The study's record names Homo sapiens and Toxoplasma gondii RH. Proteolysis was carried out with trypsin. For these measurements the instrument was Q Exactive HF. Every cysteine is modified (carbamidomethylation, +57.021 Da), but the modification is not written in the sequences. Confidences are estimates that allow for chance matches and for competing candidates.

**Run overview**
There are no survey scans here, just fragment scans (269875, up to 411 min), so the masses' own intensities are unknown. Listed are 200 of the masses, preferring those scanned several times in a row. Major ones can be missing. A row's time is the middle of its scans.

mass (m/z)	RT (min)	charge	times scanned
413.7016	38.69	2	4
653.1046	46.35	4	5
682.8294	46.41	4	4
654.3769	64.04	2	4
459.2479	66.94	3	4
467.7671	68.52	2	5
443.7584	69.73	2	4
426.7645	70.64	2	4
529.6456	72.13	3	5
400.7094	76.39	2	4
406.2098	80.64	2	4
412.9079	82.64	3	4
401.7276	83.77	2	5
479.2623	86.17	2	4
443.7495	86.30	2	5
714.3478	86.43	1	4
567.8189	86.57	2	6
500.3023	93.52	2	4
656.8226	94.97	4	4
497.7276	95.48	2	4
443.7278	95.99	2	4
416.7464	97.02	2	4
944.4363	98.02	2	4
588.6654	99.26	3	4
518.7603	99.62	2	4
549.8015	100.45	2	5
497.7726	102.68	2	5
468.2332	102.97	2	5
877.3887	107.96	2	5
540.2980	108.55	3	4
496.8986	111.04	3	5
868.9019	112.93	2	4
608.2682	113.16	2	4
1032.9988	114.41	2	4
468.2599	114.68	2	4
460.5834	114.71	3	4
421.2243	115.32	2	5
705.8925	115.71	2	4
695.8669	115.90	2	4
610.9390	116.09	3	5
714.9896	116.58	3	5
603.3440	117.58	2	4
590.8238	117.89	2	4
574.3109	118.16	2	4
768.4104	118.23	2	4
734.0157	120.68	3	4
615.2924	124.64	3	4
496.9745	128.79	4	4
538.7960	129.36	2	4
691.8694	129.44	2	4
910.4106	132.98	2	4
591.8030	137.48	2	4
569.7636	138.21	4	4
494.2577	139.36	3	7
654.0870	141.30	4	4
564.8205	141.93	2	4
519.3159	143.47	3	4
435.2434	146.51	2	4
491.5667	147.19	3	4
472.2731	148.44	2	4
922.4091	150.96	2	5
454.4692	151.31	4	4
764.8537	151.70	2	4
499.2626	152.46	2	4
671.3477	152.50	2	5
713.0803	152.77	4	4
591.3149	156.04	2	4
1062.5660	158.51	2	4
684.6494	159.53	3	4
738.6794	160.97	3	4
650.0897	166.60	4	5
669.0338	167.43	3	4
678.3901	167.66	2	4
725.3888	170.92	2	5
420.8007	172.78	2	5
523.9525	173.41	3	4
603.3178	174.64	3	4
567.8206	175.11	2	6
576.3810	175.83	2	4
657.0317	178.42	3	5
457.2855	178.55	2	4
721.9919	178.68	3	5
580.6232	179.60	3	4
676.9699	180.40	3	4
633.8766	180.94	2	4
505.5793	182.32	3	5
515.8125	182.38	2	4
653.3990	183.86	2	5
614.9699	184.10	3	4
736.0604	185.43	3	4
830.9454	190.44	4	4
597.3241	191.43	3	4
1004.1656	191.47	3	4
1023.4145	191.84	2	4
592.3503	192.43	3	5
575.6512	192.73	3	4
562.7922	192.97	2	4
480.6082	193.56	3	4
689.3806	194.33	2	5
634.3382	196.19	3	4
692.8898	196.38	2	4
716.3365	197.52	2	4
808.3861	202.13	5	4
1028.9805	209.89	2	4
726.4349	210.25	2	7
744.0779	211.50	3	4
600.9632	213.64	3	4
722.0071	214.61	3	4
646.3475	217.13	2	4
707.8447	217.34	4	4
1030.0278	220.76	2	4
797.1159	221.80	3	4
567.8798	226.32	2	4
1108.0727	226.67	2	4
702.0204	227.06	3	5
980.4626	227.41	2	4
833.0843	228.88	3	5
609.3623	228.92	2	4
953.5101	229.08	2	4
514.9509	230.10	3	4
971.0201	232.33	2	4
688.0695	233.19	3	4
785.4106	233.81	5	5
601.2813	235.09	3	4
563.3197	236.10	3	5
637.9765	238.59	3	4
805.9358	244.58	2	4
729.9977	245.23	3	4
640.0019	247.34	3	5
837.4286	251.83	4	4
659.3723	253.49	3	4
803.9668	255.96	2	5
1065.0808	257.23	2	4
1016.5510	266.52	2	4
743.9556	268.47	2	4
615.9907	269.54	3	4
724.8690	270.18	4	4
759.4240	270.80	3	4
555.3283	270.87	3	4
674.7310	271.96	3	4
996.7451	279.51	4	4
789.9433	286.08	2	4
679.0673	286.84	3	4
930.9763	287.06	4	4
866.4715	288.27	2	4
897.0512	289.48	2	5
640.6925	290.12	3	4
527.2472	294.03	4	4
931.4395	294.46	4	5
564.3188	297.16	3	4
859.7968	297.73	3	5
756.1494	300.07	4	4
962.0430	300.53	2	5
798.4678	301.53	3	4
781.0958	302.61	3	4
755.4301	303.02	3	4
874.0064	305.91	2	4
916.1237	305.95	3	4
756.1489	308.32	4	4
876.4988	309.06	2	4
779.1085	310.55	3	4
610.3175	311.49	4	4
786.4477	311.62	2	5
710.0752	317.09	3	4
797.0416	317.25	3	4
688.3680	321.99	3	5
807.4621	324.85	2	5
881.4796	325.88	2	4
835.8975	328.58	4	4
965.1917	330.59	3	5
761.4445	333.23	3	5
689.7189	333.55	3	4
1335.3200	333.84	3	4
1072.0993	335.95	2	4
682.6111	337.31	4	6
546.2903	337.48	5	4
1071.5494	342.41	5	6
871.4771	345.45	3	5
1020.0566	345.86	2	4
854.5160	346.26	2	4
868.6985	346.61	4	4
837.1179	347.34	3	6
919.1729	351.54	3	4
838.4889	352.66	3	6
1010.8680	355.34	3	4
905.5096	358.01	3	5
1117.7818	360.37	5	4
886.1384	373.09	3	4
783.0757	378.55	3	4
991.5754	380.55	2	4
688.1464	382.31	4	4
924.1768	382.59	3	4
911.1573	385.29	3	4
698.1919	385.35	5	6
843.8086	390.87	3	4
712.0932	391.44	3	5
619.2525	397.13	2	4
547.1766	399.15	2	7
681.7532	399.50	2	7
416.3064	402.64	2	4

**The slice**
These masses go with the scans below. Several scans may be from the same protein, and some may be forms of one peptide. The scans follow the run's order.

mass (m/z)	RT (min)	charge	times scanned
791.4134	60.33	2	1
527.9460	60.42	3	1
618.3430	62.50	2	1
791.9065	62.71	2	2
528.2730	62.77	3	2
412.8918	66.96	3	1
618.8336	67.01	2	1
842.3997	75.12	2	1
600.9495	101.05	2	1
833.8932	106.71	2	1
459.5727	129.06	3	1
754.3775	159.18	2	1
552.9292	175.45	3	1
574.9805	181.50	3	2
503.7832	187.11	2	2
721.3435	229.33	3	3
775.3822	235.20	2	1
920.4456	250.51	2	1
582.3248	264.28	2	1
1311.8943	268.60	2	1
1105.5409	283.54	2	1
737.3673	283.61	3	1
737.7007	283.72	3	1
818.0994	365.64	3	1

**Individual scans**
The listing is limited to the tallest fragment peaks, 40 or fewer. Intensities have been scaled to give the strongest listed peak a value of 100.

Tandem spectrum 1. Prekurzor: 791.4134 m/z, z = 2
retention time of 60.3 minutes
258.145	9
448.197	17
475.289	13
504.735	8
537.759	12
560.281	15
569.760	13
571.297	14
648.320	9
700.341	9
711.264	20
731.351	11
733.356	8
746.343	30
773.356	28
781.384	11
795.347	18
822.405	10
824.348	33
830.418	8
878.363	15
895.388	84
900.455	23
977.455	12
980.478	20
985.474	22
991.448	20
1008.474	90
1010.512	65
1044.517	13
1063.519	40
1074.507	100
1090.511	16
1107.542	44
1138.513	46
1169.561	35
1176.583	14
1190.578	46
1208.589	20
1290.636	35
Assignment: HGANNGCIALVTVQK (90%)
Source protein: 60S ribosomal protein L28, putative (BN1205_026150, A0A0F7UWV9, Toxoplasma gondii)
Peak annotations:
258.145 y2-NH3
448.197 b9++
475.289 y4
504.735 b10++
711.264 b7
824.348 b8
878.363 b9-NH3
895.388 b9
980.478 a10
991.448 b10-NH3
1008.474 b10
1090.511 b11-NH3
1107.542 b11
1190.578 b12-H2O
1208.589 b12
1290.636 b13-NH3

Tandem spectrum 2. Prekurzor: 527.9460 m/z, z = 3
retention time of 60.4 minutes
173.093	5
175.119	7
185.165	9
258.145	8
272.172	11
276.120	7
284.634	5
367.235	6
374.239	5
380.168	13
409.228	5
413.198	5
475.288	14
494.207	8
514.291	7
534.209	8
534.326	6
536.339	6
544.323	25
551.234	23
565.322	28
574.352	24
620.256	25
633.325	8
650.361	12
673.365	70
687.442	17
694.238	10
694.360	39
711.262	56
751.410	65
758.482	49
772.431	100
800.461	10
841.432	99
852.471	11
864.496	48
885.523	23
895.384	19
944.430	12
The same neutral mass as scan 1, at another charge and at about the same time. The peaks in common include scan 1's b7, b9 and y4.
Assignment: HGANNGCIALVTVQK (99%)
Source protein: 60S ribosomal protein L28, putative (BN1205_026150, A0A0F7UWV9, Toxoplasma gondii)
Peak annotations:
258.145 y2-NH3
276.120 b6++
374.239 y3
380.168 b4
475.288 y4
494.207 b5
534.209 b6-NH3
551.234 b6
574.352 y5
687.442 y6
694.238 b7-NH3
694.360 y13++
711.262 b7
758.482 y7
895.384 b9

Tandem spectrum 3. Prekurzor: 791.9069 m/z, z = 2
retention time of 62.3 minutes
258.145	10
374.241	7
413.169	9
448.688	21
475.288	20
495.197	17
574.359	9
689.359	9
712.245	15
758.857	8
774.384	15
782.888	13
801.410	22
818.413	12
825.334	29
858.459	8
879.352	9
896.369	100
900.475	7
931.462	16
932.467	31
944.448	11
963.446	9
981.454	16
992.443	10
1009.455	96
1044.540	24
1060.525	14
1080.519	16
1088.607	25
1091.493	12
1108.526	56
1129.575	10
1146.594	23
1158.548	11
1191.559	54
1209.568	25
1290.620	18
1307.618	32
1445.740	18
Against scan 2, the neutral mass is about 0.98 Da heavier. The peaks in common include that scan's y3, y4 and y5. Moved by the same mass: scan 2's b5 to 495.197, b7 to 712.245, b9 to 896.369.
Assignment: HGANN[Deamidated]GCIALVTVQK (90%); else HGAN[Deamidated]NGCIALVTVQK (5%)
Source protein: 60S ribosomal protein L28, putative (BN1205_026150, A0A0F7UWV9, Toxoplasma gondii)
Peak annotations for the first candidate:
258.145 y2-NH3
374.241 y3
413.169 b8++
448.688 b9++
475.288 y4
495.197 b5
574.359 y5
712.245 b7
782.888 precursor-H2O++
825.334 b8
879.352 b9-NH3
896.369 b9
981.454 a10
1009.455 b10
1088.607 y10
1091.493 b11-NH3
1108.526 b11
1191.559 b12-H2O
1209.568 b12
1290.620 b13-H2O
1445.740 y14

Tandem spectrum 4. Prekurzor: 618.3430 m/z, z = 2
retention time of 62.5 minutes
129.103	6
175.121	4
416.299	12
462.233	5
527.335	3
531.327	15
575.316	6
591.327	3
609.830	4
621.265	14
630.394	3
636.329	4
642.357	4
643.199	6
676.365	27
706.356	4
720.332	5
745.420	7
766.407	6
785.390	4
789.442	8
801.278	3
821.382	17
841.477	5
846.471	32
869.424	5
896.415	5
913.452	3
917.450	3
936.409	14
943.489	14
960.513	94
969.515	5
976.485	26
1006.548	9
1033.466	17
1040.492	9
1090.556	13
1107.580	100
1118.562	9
Assignment: KFNGITLSAER (99%)
Source protein: 60S ribosomal protein L28, putative (BN1205_026150, A0A0F7UWV9, Toxoplasma gondii)
Peak annotations:
175.121 y1
462.233 y4
575.316 y5
609.830 precursor-NH3++
676.365 y6
789.442 y7
846.471 y8
943.489 y9-NH3
960.513 y9
1090.556 y10-NH3
1107.580 y10

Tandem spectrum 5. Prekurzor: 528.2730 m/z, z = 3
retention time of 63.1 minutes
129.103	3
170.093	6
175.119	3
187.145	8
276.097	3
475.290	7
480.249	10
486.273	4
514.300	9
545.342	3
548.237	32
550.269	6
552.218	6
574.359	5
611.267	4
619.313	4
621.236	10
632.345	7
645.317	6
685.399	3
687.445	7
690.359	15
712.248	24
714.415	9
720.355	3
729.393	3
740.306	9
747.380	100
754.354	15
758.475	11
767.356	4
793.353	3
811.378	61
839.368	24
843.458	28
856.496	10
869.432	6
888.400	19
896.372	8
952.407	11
Same neutral mass as scan 3, in a different charge state. Recurring here: that scan's b7, b9, y4 and y5.
Assignment: HGANN[Deamidated]GCIALVTVQK (70%); else HGAN[Deamidated]NGCIALVTVQK (15%)
Source protein: 60S ribosomal protein L28, putative (BN1205_026150, A0A0F7UWV9, Toxoplasma gondii)
Peak annotations for the first candidate:
129.103 y1-H2O
475.290 y4
552.218 b6
574.359 y5
687.445 y6
712.248 b7
758.475 y7
896.372 b9

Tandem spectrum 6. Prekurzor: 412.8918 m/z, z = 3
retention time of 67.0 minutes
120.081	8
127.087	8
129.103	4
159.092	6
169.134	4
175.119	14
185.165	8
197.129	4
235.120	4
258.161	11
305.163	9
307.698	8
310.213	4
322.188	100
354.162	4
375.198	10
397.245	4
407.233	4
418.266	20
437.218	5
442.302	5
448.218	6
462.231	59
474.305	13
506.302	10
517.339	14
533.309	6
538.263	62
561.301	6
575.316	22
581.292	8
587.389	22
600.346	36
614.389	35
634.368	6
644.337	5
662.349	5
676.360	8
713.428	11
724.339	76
Against scan 4, the neutral mass is about 0.98 Da heavier. Recurring here: scan 4's y1, y4, y5 and y6.
Assignment: KFN[Deamidated]GITLSAER (95%)
Source protein: 60S ribosomal protein L28, putative (BN1205_026150, A0A0F7UWV9, Toxoplasma gondii)
Peak annotations:
120.081 immonium F
175.119 y1
258.161 b2-H2O
375.198 y3
448.218 b4
462.231 y4
533.309 a5
561.301 b5
575.316 y5
644.337 b6-H2O
662.349 b6
676.360 y6

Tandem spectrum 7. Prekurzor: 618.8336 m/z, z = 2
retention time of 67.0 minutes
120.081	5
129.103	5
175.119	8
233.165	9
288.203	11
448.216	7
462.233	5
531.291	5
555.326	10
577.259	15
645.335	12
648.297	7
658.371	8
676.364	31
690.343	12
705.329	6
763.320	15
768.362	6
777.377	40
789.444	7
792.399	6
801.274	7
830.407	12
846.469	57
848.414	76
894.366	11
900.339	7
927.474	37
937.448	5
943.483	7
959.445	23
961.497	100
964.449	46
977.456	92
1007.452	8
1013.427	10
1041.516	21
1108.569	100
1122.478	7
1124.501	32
The same neutral mass as scan 6, at another charge and at about the same time. Recurring here: that scan's b4, y1, y4 and y6.
Assignment: KFN[Deamidated]GITLSAER (99%)
Source protein: 60S ribosomal protein L28, putative (BN1205_026150, A0A0F7UWV9, Toxoplasma gondii)
Peak annotations:
120.081 immonium F
175.119 y1
448.216 b4
462.233 y4
676.364 y6
789.444 y7
846.469 y8
943.483 y9-H2O
961.497 y9
1108.569 y10

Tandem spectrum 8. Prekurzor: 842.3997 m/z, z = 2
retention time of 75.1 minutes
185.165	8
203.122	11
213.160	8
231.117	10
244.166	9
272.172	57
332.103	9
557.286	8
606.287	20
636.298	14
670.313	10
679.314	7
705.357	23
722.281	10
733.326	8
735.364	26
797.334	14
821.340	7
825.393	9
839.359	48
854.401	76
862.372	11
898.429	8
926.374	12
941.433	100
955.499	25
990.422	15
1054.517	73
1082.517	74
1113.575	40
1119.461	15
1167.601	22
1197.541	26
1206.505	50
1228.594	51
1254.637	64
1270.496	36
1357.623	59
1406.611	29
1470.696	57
Assignment: LVSLSEQELM[Oxidation]DCSR selected as M+1 (65%)
Source protein: Cathepsin CPL (BN1205_059000, A0A0F7US01, Toxoplasma gondii), if the peptide is right
Peak annotations:
185.165 a2
213.160 b2
733.326 y6-CH4SO
797.334 y6
862.372 y7-CH4SO
926.374 y7
1206.505 y10-CH4SO
1270.496 y10
1357.623 b12-CH4SO

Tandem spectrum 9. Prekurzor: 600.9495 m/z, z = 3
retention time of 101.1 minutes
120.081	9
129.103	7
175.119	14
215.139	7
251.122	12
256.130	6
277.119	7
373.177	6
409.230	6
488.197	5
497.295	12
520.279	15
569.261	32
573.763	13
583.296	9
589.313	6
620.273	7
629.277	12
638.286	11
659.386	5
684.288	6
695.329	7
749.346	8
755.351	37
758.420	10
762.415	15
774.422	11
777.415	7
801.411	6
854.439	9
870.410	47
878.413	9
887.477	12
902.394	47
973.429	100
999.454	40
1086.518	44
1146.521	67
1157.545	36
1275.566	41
Assignment: GAVDSDVAIAFADCPHR (99%)
Source protein: FHA domain-containing protein (TGVEG_235740, V4ZEY5, Toxoplasma gondii)
Peak annotations:
120.081 immonium F
175.119 y1
409.230 y3
569.261 y4
684.288 y5
902.394 y7
973.429 y8
1086.518 y9
1157.545 y10

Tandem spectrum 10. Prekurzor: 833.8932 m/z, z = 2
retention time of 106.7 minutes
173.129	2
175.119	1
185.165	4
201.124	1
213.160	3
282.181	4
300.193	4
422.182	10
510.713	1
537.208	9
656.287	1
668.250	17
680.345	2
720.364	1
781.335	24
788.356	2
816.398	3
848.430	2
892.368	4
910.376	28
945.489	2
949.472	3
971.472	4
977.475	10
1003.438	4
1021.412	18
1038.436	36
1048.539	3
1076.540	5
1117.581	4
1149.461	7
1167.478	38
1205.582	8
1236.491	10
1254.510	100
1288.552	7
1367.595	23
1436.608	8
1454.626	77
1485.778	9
Assignment: LVSLSEQELMDCSR (99%)
Source protein: Cathepsin CPL (BN1205_059000, A0A0F7US01, Toxoplasma gondii)
Peak annotations:
173.129 internal-SL-CO
175.119 y1
185.165 a2
201.124 internal-SL
213.160 b2
282.181 b3-H2O
300.193 b3
422.182 y3
510.713 y8-H2O++
537.208 y4
668.250 y5
781.335 y6
892.368 y7-H2O
910.376 y7
1021.412 y8-NH3
1038.436 y8
1149.461 y9-H2O
1167.478 y9
1236.491 y10-H2O
1254.510 y10
1367.595 y11
1436.608 y12-H2O
1454.626 y12

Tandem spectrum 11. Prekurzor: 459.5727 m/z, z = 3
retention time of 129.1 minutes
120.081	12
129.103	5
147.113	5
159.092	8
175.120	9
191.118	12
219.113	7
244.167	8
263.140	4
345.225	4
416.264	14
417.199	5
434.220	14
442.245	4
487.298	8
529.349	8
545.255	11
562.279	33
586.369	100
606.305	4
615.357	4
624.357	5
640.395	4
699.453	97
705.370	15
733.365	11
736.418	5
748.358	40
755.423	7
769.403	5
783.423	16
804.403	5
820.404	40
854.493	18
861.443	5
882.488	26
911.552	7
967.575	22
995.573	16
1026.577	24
Assignment: VSSELLWQCVR (99%)
Source protein: 60S ribosomal protein L28, putative (BN1205_026150, A0A0F7UWV9, Toxoplasma gondii)
Peak annotations:
159.092 immonium W
175.120 y1
434.220 y3
545.255 y4-NH3
562.279 y4
748.358 y5
861.443 y6
Likely also present: AFLGLAAVR, charge 2, m/z 459.28; its peaks: b2 219.113, y3 345.225, y4 416.264, y5 529.349, y6 586.369, y7 699.453

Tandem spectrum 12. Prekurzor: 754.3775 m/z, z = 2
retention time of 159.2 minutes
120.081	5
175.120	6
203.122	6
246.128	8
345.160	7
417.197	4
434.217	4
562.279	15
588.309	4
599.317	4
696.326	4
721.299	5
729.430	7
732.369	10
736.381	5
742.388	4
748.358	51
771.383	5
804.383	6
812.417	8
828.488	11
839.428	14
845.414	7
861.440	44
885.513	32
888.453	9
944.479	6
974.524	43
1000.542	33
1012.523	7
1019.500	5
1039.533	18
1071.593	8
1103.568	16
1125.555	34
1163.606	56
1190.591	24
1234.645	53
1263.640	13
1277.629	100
Compared with scan 11, the neutral mass is about 131.04 Da heavier. Recurring here: scan 11's y1, y3, y4, y5 and y6.
Assignment: MVSSELLWQCVR (99%)
Source protein: 60S ribosomal protein L28, putative (BN1205_026150, A0A0F7UWV9, Toxoplasma gondii)
Peak annotations:
175.120 y1
203.122 a2
417.197 internal-SSEL
434.217 y3
562.279 y4
742.388 b7-H2O
748.358 y5
861.440 y6
974.524 y7
1103.568 y8
1190.591 y9
1277.629 y10

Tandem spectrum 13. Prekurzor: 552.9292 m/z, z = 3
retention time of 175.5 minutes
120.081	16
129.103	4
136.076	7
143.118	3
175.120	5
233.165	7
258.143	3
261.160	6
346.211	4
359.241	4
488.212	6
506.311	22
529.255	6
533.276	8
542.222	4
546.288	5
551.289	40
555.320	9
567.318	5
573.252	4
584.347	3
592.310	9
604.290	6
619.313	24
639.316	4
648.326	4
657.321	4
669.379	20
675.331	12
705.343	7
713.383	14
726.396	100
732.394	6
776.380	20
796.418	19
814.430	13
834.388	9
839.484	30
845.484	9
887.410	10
Assignment: FPFHFFETEEAQK (90%)
Source protein: Ribosomal protein L46 (TGVEG_278220, V4ZLL6, Toxoplasma gondii)
Peak annotations:
120.081 immonium F
129.103 y1-H2O
258.143 y2-NH3
346.211 y3
529.255 b4
604.290 y5
705.343 y6
834.388 y7

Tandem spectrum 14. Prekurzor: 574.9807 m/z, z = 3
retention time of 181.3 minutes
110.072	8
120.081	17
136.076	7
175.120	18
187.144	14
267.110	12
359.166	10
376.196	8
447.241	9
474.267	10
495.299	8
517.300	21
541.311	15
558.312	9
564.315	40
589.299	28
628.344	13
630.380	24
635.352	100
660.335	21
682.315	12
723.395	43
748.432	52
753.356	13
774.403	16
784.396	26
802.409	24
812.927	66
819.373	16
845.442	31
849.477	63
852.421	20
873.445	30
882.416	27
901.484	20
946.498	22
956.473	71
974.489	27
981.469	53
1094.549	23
Assignment: RPSSLSSSATLAELFR selected as M+1 (99%)
Source protein: Mitochondrial outer membrane transport complex Sam37/metaxin N-terminal domain-containing protein (BN1205_085795, V4YZH7, Toxoplasma gondii)
Peak annotations:
120.081 immonium F
175.120 y1
541.311 b5
564.315 y4
628.344 b6
635.352 y5
748.432 y6
774.403 b15++
784.396 b8-H2O
802.409 b8
849.477 y7
873.445 b9
946.498 a10
956.473 b10-H2O
974.489 b10

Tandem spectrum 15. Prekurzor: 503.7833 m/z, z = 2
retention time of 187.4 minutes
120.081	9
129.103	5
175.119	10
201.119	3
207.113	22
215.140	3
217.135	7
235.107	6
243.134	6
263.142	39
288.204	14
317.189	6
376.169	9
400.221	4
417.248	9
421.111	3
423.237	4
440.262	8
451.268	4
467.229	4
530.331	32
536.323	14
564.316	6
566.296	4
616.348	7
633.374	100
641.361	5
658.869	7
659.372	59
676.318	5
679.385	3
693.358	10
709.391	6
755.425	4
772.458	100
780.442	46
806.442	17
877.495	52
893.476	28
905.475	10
Assignment: SFLEILER (98%)
Source protein: Mitochondrial outer membrane transport complex Sam37/metaxin N-terminal domain-containing protein (BN1205_085795, V4YZH7, Toxoplasma gondii)
Peak annotations:
120.081 immonium F
175.119 y1
207.113 a2
235.107 b2
400.221 y3-NH3
417.248 y3
530.331 y4
641.361 y5-H2O
659.372 y5
755.425 y6-NH3
772.458 y6
Likely also present: MPFPLTFR, charge 2, m/z 504.77; its peaks: b3 376.169, y3 423.237, y4 536.323, y5 633.374, y6 780.442, y7 877.495

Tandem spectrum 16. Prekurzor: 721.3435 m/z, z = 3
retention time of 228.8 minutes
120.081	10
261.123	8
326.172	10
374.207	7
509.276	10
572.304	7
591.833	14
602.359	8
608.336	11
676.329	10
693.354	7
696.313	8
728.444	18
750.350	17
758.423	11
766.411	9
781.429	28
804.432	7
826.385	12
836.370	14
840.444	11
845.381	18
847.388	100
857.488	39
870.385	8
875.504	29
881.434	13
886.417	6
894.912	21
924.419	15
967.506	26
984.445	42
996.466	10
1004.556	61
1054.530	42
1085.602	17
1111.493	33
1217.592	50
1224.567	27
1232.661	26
Assignment: [Acetyl]-AFLVEFEDGKHPTQCWR (90%)
Source protein: FHA domain-containing protein (TGVEG_235740, V4ZEY5, Toxoplasma gondii)
Peak annotations:
120.081 immonium F
261.123 b2
374.207 b3
836.370 y13-H2O++
845.381 y13++
847.388 y6
894.912 y14++
984.445 y7
Likely also present: LPDIFEAQIAGLR, charge 2, m/z 721.91; its peaks: b3 326.172, y7 728.444, y8 857.488, y9 1004.556, y11 1232.661

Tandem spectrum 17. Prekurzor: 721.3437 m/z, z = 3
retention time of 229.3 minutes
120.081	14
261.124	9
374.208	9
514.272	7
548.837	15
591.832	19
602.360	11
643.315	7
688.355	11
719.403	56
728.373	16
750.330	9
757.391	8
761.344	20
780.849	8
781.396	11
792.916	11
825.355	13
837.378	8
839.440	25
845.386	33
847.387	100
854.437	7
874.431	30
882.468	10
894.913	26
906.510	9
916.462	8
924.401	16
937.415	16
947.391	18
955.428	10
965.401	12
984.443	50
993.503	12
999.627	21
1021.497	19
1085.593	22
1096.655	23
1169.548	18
Same precursor as scan 16 and at about the same time. Shared peaks include scan 16's b2, b3, y6, y7, y13++ and y14++.
Assignment: [Acetyl]-AFLVEFEDGKHPTQCWR (99%)
Source protein: FHA domain-containing protein (TGVEG_235740, V4ZEY5, Toxoplasma gondii)
Peak annotations:
120.081 immonium F
261.124 b2
374.208 b3
750.330 y5
780.849 y12++
845.386 y13++
847.387 y6
894.913 y14++
984.443 y7
1169.548 y9

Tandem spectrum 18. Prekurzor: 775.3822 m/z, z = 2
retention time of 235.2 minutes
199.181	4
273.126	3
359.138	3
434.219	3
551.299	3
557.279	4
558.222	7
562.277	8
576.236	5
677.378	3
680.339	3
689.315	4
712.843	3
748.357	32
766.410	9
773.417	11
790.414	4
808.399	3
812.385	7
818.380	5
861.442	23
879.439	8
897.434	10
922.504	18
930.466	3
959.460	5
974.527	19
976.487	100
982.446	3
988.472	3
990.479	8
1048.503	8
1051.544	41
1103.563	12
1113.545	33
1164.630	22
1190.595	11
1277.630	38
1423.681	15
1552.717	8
Against scan 12, the neutral mass is about 42.01 Da heavier. Recurring here: scan 12's y3, y4, y5, y6, y7, y8, y9 and y10.
Assignment: [Acetyl]-MVSSELLWQCVR (99%)
Source protein: 60S ribosomal protein L28, putative (BN1205_026150, A0A0F7UWV9, Toxoplasma gondii)
Peak annotations:
273.126 b2
434.219 y3
558.222 b5-H2O
562.277 y4
576.236 b5
680.339 y11-NH3++
689.315 b6
748.357 y5
861.442 y6
974.527 y7
988.472 b8
1103.563 y8
1190.595 y9
1277.630 y10
Likely also present: LIDWGLAEFYHPAQEYNVR, charge 3, m/z 774.39; its peaks: y6 808.399, y8 976.487, y9 1113.545, y11 1423.681, y12 1552.717

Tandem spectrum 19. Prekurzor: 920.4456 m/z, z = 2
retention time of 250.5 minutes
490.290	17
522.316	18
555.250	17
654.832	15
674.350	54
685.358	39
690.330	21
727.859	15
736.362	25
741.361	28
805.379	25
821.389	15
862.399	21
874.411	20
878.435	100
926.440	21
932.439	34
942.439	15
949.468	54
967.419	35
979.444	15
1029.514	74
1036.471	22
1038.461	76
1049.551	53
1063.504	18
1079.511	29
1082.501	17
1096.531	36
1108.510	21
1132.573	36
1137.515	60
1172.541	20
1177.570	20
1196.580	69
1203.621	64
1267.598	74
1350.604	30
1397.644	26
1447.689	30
Assignment: unknown

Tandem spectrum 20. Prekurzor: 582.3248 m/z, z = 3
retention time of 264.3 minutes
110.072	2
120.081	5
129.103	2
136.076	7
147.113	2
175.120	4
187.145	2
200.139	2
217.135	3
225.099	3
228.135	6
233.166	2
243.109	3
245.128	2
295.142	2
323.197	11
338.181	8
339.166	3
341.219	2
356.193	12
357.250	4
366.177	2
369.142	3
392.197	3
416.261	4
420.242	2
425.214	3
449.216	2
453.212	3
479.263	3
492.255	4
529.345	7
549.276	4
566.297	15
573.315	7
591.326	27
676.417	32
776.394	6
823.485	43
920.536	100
Assignment: HSLPGVYAPFFLLQR (99%)
Source protein: Mitochondrial outer membrane transport complex Sam37/metaxin N-terminal domain-containing protein (BN1205_085795, V4YZH7, Toxoplasma gondii)
Peak annotations:
110.072 immonium H
120.081 immonium F
136.076 immonium Y
175.120 y1
217.135 internal-PF-CO
225.099 b2
245.128 internal-PF
295.142 internal-FF
338.181 b3
392.197 internal-PFF
416.261 y3
492.255 b5
529.345 y4
573.315 b6-H2O
591.326 b6
676.417 y5
823.485 y6
920.536 y7

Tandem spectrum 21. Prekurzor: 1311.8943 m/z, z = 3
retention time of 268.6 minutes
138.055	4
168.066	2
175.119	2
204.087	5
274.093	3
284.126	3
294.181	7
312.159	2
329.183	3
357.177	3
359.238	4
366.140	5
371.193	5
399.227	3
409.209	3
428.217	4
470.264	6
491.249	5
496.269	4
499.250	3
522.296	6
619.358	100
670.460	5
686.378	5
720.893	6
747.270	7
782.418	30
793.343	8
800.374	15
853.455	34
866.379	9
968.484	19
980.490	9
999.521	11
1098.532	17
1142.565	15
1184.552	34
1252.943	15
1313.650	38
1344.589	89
Assignment: AEGNQSCSGGEMNDAFQYVLDSGGICSEDAYPYLAR selected as M+2 (85%)
Source protein: Cathepsin CPL (BN1205_059000, A0A0F7US01, Toxoplasma gondii)
Peak annotations:
175.119 y1
359.238 y3
491.249 internal-YVLD
522.296 y4
619.358 y5
747.270 b7
782.418 y6
853.455 y7
968.484 y8
1184.552 y10
1344.589 y11

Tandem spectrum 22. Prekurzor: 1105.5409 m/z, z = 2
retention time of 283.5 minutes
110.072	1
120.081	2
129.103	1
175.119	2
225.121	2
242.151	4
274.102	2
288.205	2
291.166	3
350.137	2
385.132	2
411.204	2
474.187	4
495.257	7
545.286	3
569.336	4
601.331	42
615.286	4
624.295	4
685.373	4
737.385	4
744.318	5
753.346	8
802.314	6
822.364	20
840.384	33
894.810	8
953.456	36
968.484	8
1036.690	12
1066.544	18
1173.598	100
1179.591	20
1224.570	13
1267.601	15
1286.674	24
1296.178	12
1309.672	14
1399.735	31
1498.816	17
Assignment: TGDAEVSELELLLSEEGFSGK (90%)
Source protein: Ribosomal protein L46 (TGVEG_278220, V4ZLL6, Toxoplasma gondii)
Peak annotations:
120.081 immonium F
129.103 y1-H2O
274.102 b3
291.166 y3
474.187 b5
495.257 y5
624.295 y6
753.346 y7
822.364 y8-H2O
840.384 y8
953.456 y9
1066.544 y10

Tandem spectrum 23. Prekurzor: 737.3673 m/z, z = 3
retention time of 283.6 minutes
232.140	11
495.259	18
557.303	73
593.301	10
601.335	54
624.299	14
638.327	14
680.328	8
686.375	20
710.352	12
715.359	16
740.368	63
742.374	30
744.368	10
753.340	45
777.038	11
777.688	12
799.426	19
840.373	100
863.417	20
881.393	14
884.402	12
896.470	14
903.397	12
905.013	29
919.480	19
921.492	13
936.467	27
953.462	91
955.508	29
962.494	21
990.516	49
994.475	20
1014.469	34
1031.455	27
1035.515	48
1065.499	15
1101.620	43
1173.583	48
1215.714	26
The same neutral mass as scan 22, at another charge and at about the same time. Shared peaks include scan 22's y5, y6, y7, y8 and y9.
Assignment: TGDAEVSELELLLSEEGFSGK (90%)
Source protein: Ribosomal protein L46 (TGVEG_278220, V4ZLL6, Toxoplasma gondii)
Peak annotations:
495.259 y5
624.299 y6
753.340 y7
840.373 y8
884.402 b9-H2O
953.462 y9
1031.455 b10

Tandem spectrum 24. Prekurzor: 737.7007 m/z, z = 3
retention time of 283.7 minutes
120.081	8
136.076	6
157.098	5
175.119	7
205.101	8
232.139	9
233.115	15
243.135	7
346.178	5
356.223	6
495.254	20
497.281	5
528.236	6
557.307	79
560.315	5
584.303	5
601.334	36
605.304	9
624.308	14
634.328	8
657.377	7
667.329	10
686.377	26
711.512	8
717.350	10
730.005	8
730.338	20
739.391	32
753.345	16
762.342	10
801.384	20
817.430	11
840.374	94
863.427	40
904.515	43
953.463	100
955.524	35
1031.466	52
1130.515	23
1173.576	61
Assignment: TGDAEVSELELLLSEEGFSGK selected as M+1 (90%)
Source protein: Ribosomal protein L46 (TGVEG_278220, V4ZLL6, Toxoplasma gondii)
Peak annotations:
120.081 immonium F
356.223 internal-LEL
495.254 y5
624.308 y6
753.345 y7
840.374 y8
953.463 y9
1031.466 b10

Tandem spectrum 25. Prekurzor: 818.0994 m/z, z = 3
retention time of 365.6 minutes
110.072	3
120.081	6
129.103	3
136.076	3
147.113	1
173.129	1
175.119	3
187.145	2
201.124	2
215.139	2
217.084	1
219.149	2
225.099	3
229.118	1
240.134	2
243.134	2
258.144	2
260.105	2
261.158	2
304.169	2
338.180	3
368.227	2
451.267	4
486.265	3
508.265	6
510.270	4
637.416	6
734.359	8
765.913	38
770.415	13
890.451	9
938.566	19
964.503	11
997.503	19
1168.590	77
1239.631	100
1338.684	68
Assignment: HSILYGSLGSVVAGFGHFLFTSR (99%)
Source protein: Cytochrome c oxidase assembly protein COX20, mitochondrial (COX20, Q5RI15, Homo sapiens)
Peak annotations:
110.072 immonium H
120.081 immonium F
136.076 immonium Y
173.129 internal-SI-CO
175.119 y1
201.124 internal-SI
225.099 b2
240.134 internal-GSL-H2O
258.144 internal-GSL
338.180 b3
451.267 b4
508.265 b10++
510.270 y4
770.415 y6
890.451 y7-NH3
964.503 y8
997.503 b10-H2O
1168.590 y10
1239.631 y11
1338.684 y12

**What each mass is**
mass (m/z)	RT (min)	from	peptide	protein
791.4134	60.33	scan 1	HGANNGCIALVTVQK	60S ribosomal protein L28, putative (A0A0F7UWV9)
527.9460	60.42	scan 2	HGANNGCIALVTVQK	60S ribosomal protein L28, putative (A0A0F7UWV9)
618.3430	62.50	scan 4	KFNGITLSAER	60S ribosomal protein L28, putative (A0A0F7UWV9)
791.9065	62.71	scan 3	HGANN[Deamidated]GCIALVTVQK (site uncertain)	60S ribosomal protein L28, putative (A0A0F7UWV9)
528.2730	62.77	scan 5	HGANN[Deamidated]GCIALVTVQK (site uncertain)	60S ribosomal protein L28, putative (A0A0F7UWV9)
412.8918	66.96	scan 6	KFN[Deamidated]GITLSAER	60S ribosomal protein L28, putative (A0A0F7UWV9)
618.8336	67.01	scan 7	KFN[Deamidated]GITLSAER	60S ribosomal protein L28, putative (A0A0F7UWV9)
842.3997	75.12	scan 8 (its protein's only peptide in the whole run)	LVSLSEQELM[Oxidation]DCSR selected as M+1 (uncertain)	Cathepsin CPL (A0A0F7US01), if the peptide is right (rests on one peptide)
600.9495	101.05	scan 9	GAVDSDVAIAFADCPHR	FHA domain-containing protein (V4ZEY5)
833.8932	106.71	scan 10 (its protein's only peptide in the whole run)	LVSLSEQELMDCSR	Cathepsin CPL (A0A0F7US01) (rests on one peptide)
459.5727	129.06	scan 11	VSSELLWQCVR	60S ribosomal protein L28, putative (A0A0F7UWV9)
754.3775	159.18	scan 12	MVSSELLWQCVR	60S ribosomal protein L28, putative (A0A0F7UWV9)
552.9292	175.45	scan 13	FPFHFFETEEAQK	Ribosomal protein L46 (V4ZLL6)
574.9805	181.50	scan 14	RPSSLSSSATLAELFR selected as M+1	Mitochondrial outer membrane transport complex Sam37/metaxin N-terminal domain-containing protein (V4YZH7)
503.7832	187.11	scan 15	SFLEILER	Mitochondrial outer membrane transport complex Sam37/metaxin N-terminal domain-containing protein (V4YZH7)
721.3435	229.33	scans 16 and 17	[Acetyl]-AFLVEFEDGKHPTQCWR	FHA domain-containing protein (V4ZEY5)
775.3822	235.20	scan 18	[Acetyl]-MVSSELLWQCVR	60S ribosomal protein L28, putative (A0A0F7UWV9)
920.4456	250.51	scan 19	not assigned	-
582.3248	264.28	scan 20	HSLPGVYAPFFLLQR	Mitochondrial outer membrane transport complex Sam37/metaxin N-terminal domain-containing protein (V4YZH7)
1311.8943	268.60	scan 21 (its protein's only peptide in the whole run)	AEGNQSCSGGEMNDAFQYVLDSGGICSEDAYPYLAR selected as M+2	Cathepsin CPL (A0A0F7US01) (rests on one peptide)
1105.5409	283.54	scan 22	TGDAEVSELELLLSEEGFSGK	Ribosomal protein L46 (V4ZLL6)
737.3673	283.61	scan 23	TGDAEVSELELLLSEEGFSGK	Ribosomal protein L46 (V4ZLL6)
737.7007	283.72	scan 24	TGDAEVSELELLLSEEGFSGK selected as M+1	Ribosomal protein L46 (V4ZLL6)
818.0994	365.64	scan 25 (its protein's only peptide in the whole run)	HSILYGSLGSVVAGFGHFLFTSR	COX20 (rests on one peptide)

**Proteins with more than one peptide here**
- Scans 1, 2, 3, 4, 5, 6, 7, 11, 12 and 18: 4 peptides of 60S ribosomal protein L28, putative (BN1205_026150, A0A0F7UWV9, Toxoplasma gondii). These scans cover residues 1-12, 20-30 and 55-69 of its 129 residues.
- Scans 9, 16 and 17: 2 peptides of FHA domain-containing protein (TGVEG_235740, V4ZEY5, Toxoplasma gondii). These scans cover residues 2-18 and 128-144 of its 492 residues.
- Scans 10 and 21: 2 peptides of Cathepsin CPL (BN1205_059000, A0A0F7US01, Toxoplasma gondii). These scans cover residues 249-298 of its 422 residues. Scan 8 may belong here too.
- Scans 13, 22, 23 and 24: 2 peptides of Ribosomal protein L46 (TGVEG_278220, V4ZLL6, Toxoplasma gondii). These scans cover residues 391-403 and 412-432 of its 598 residues.
- Scans 14, 15 and 20: 3 peptides of Mitochondrial outer membrane transport complex Sam37/metaxin N-terminal domain-containing protein (BN1205_085795, V4YZH7, Toxoplasma gondii). These scans cover residues 37-52, 249-263 and 282-289 of its 569 residues.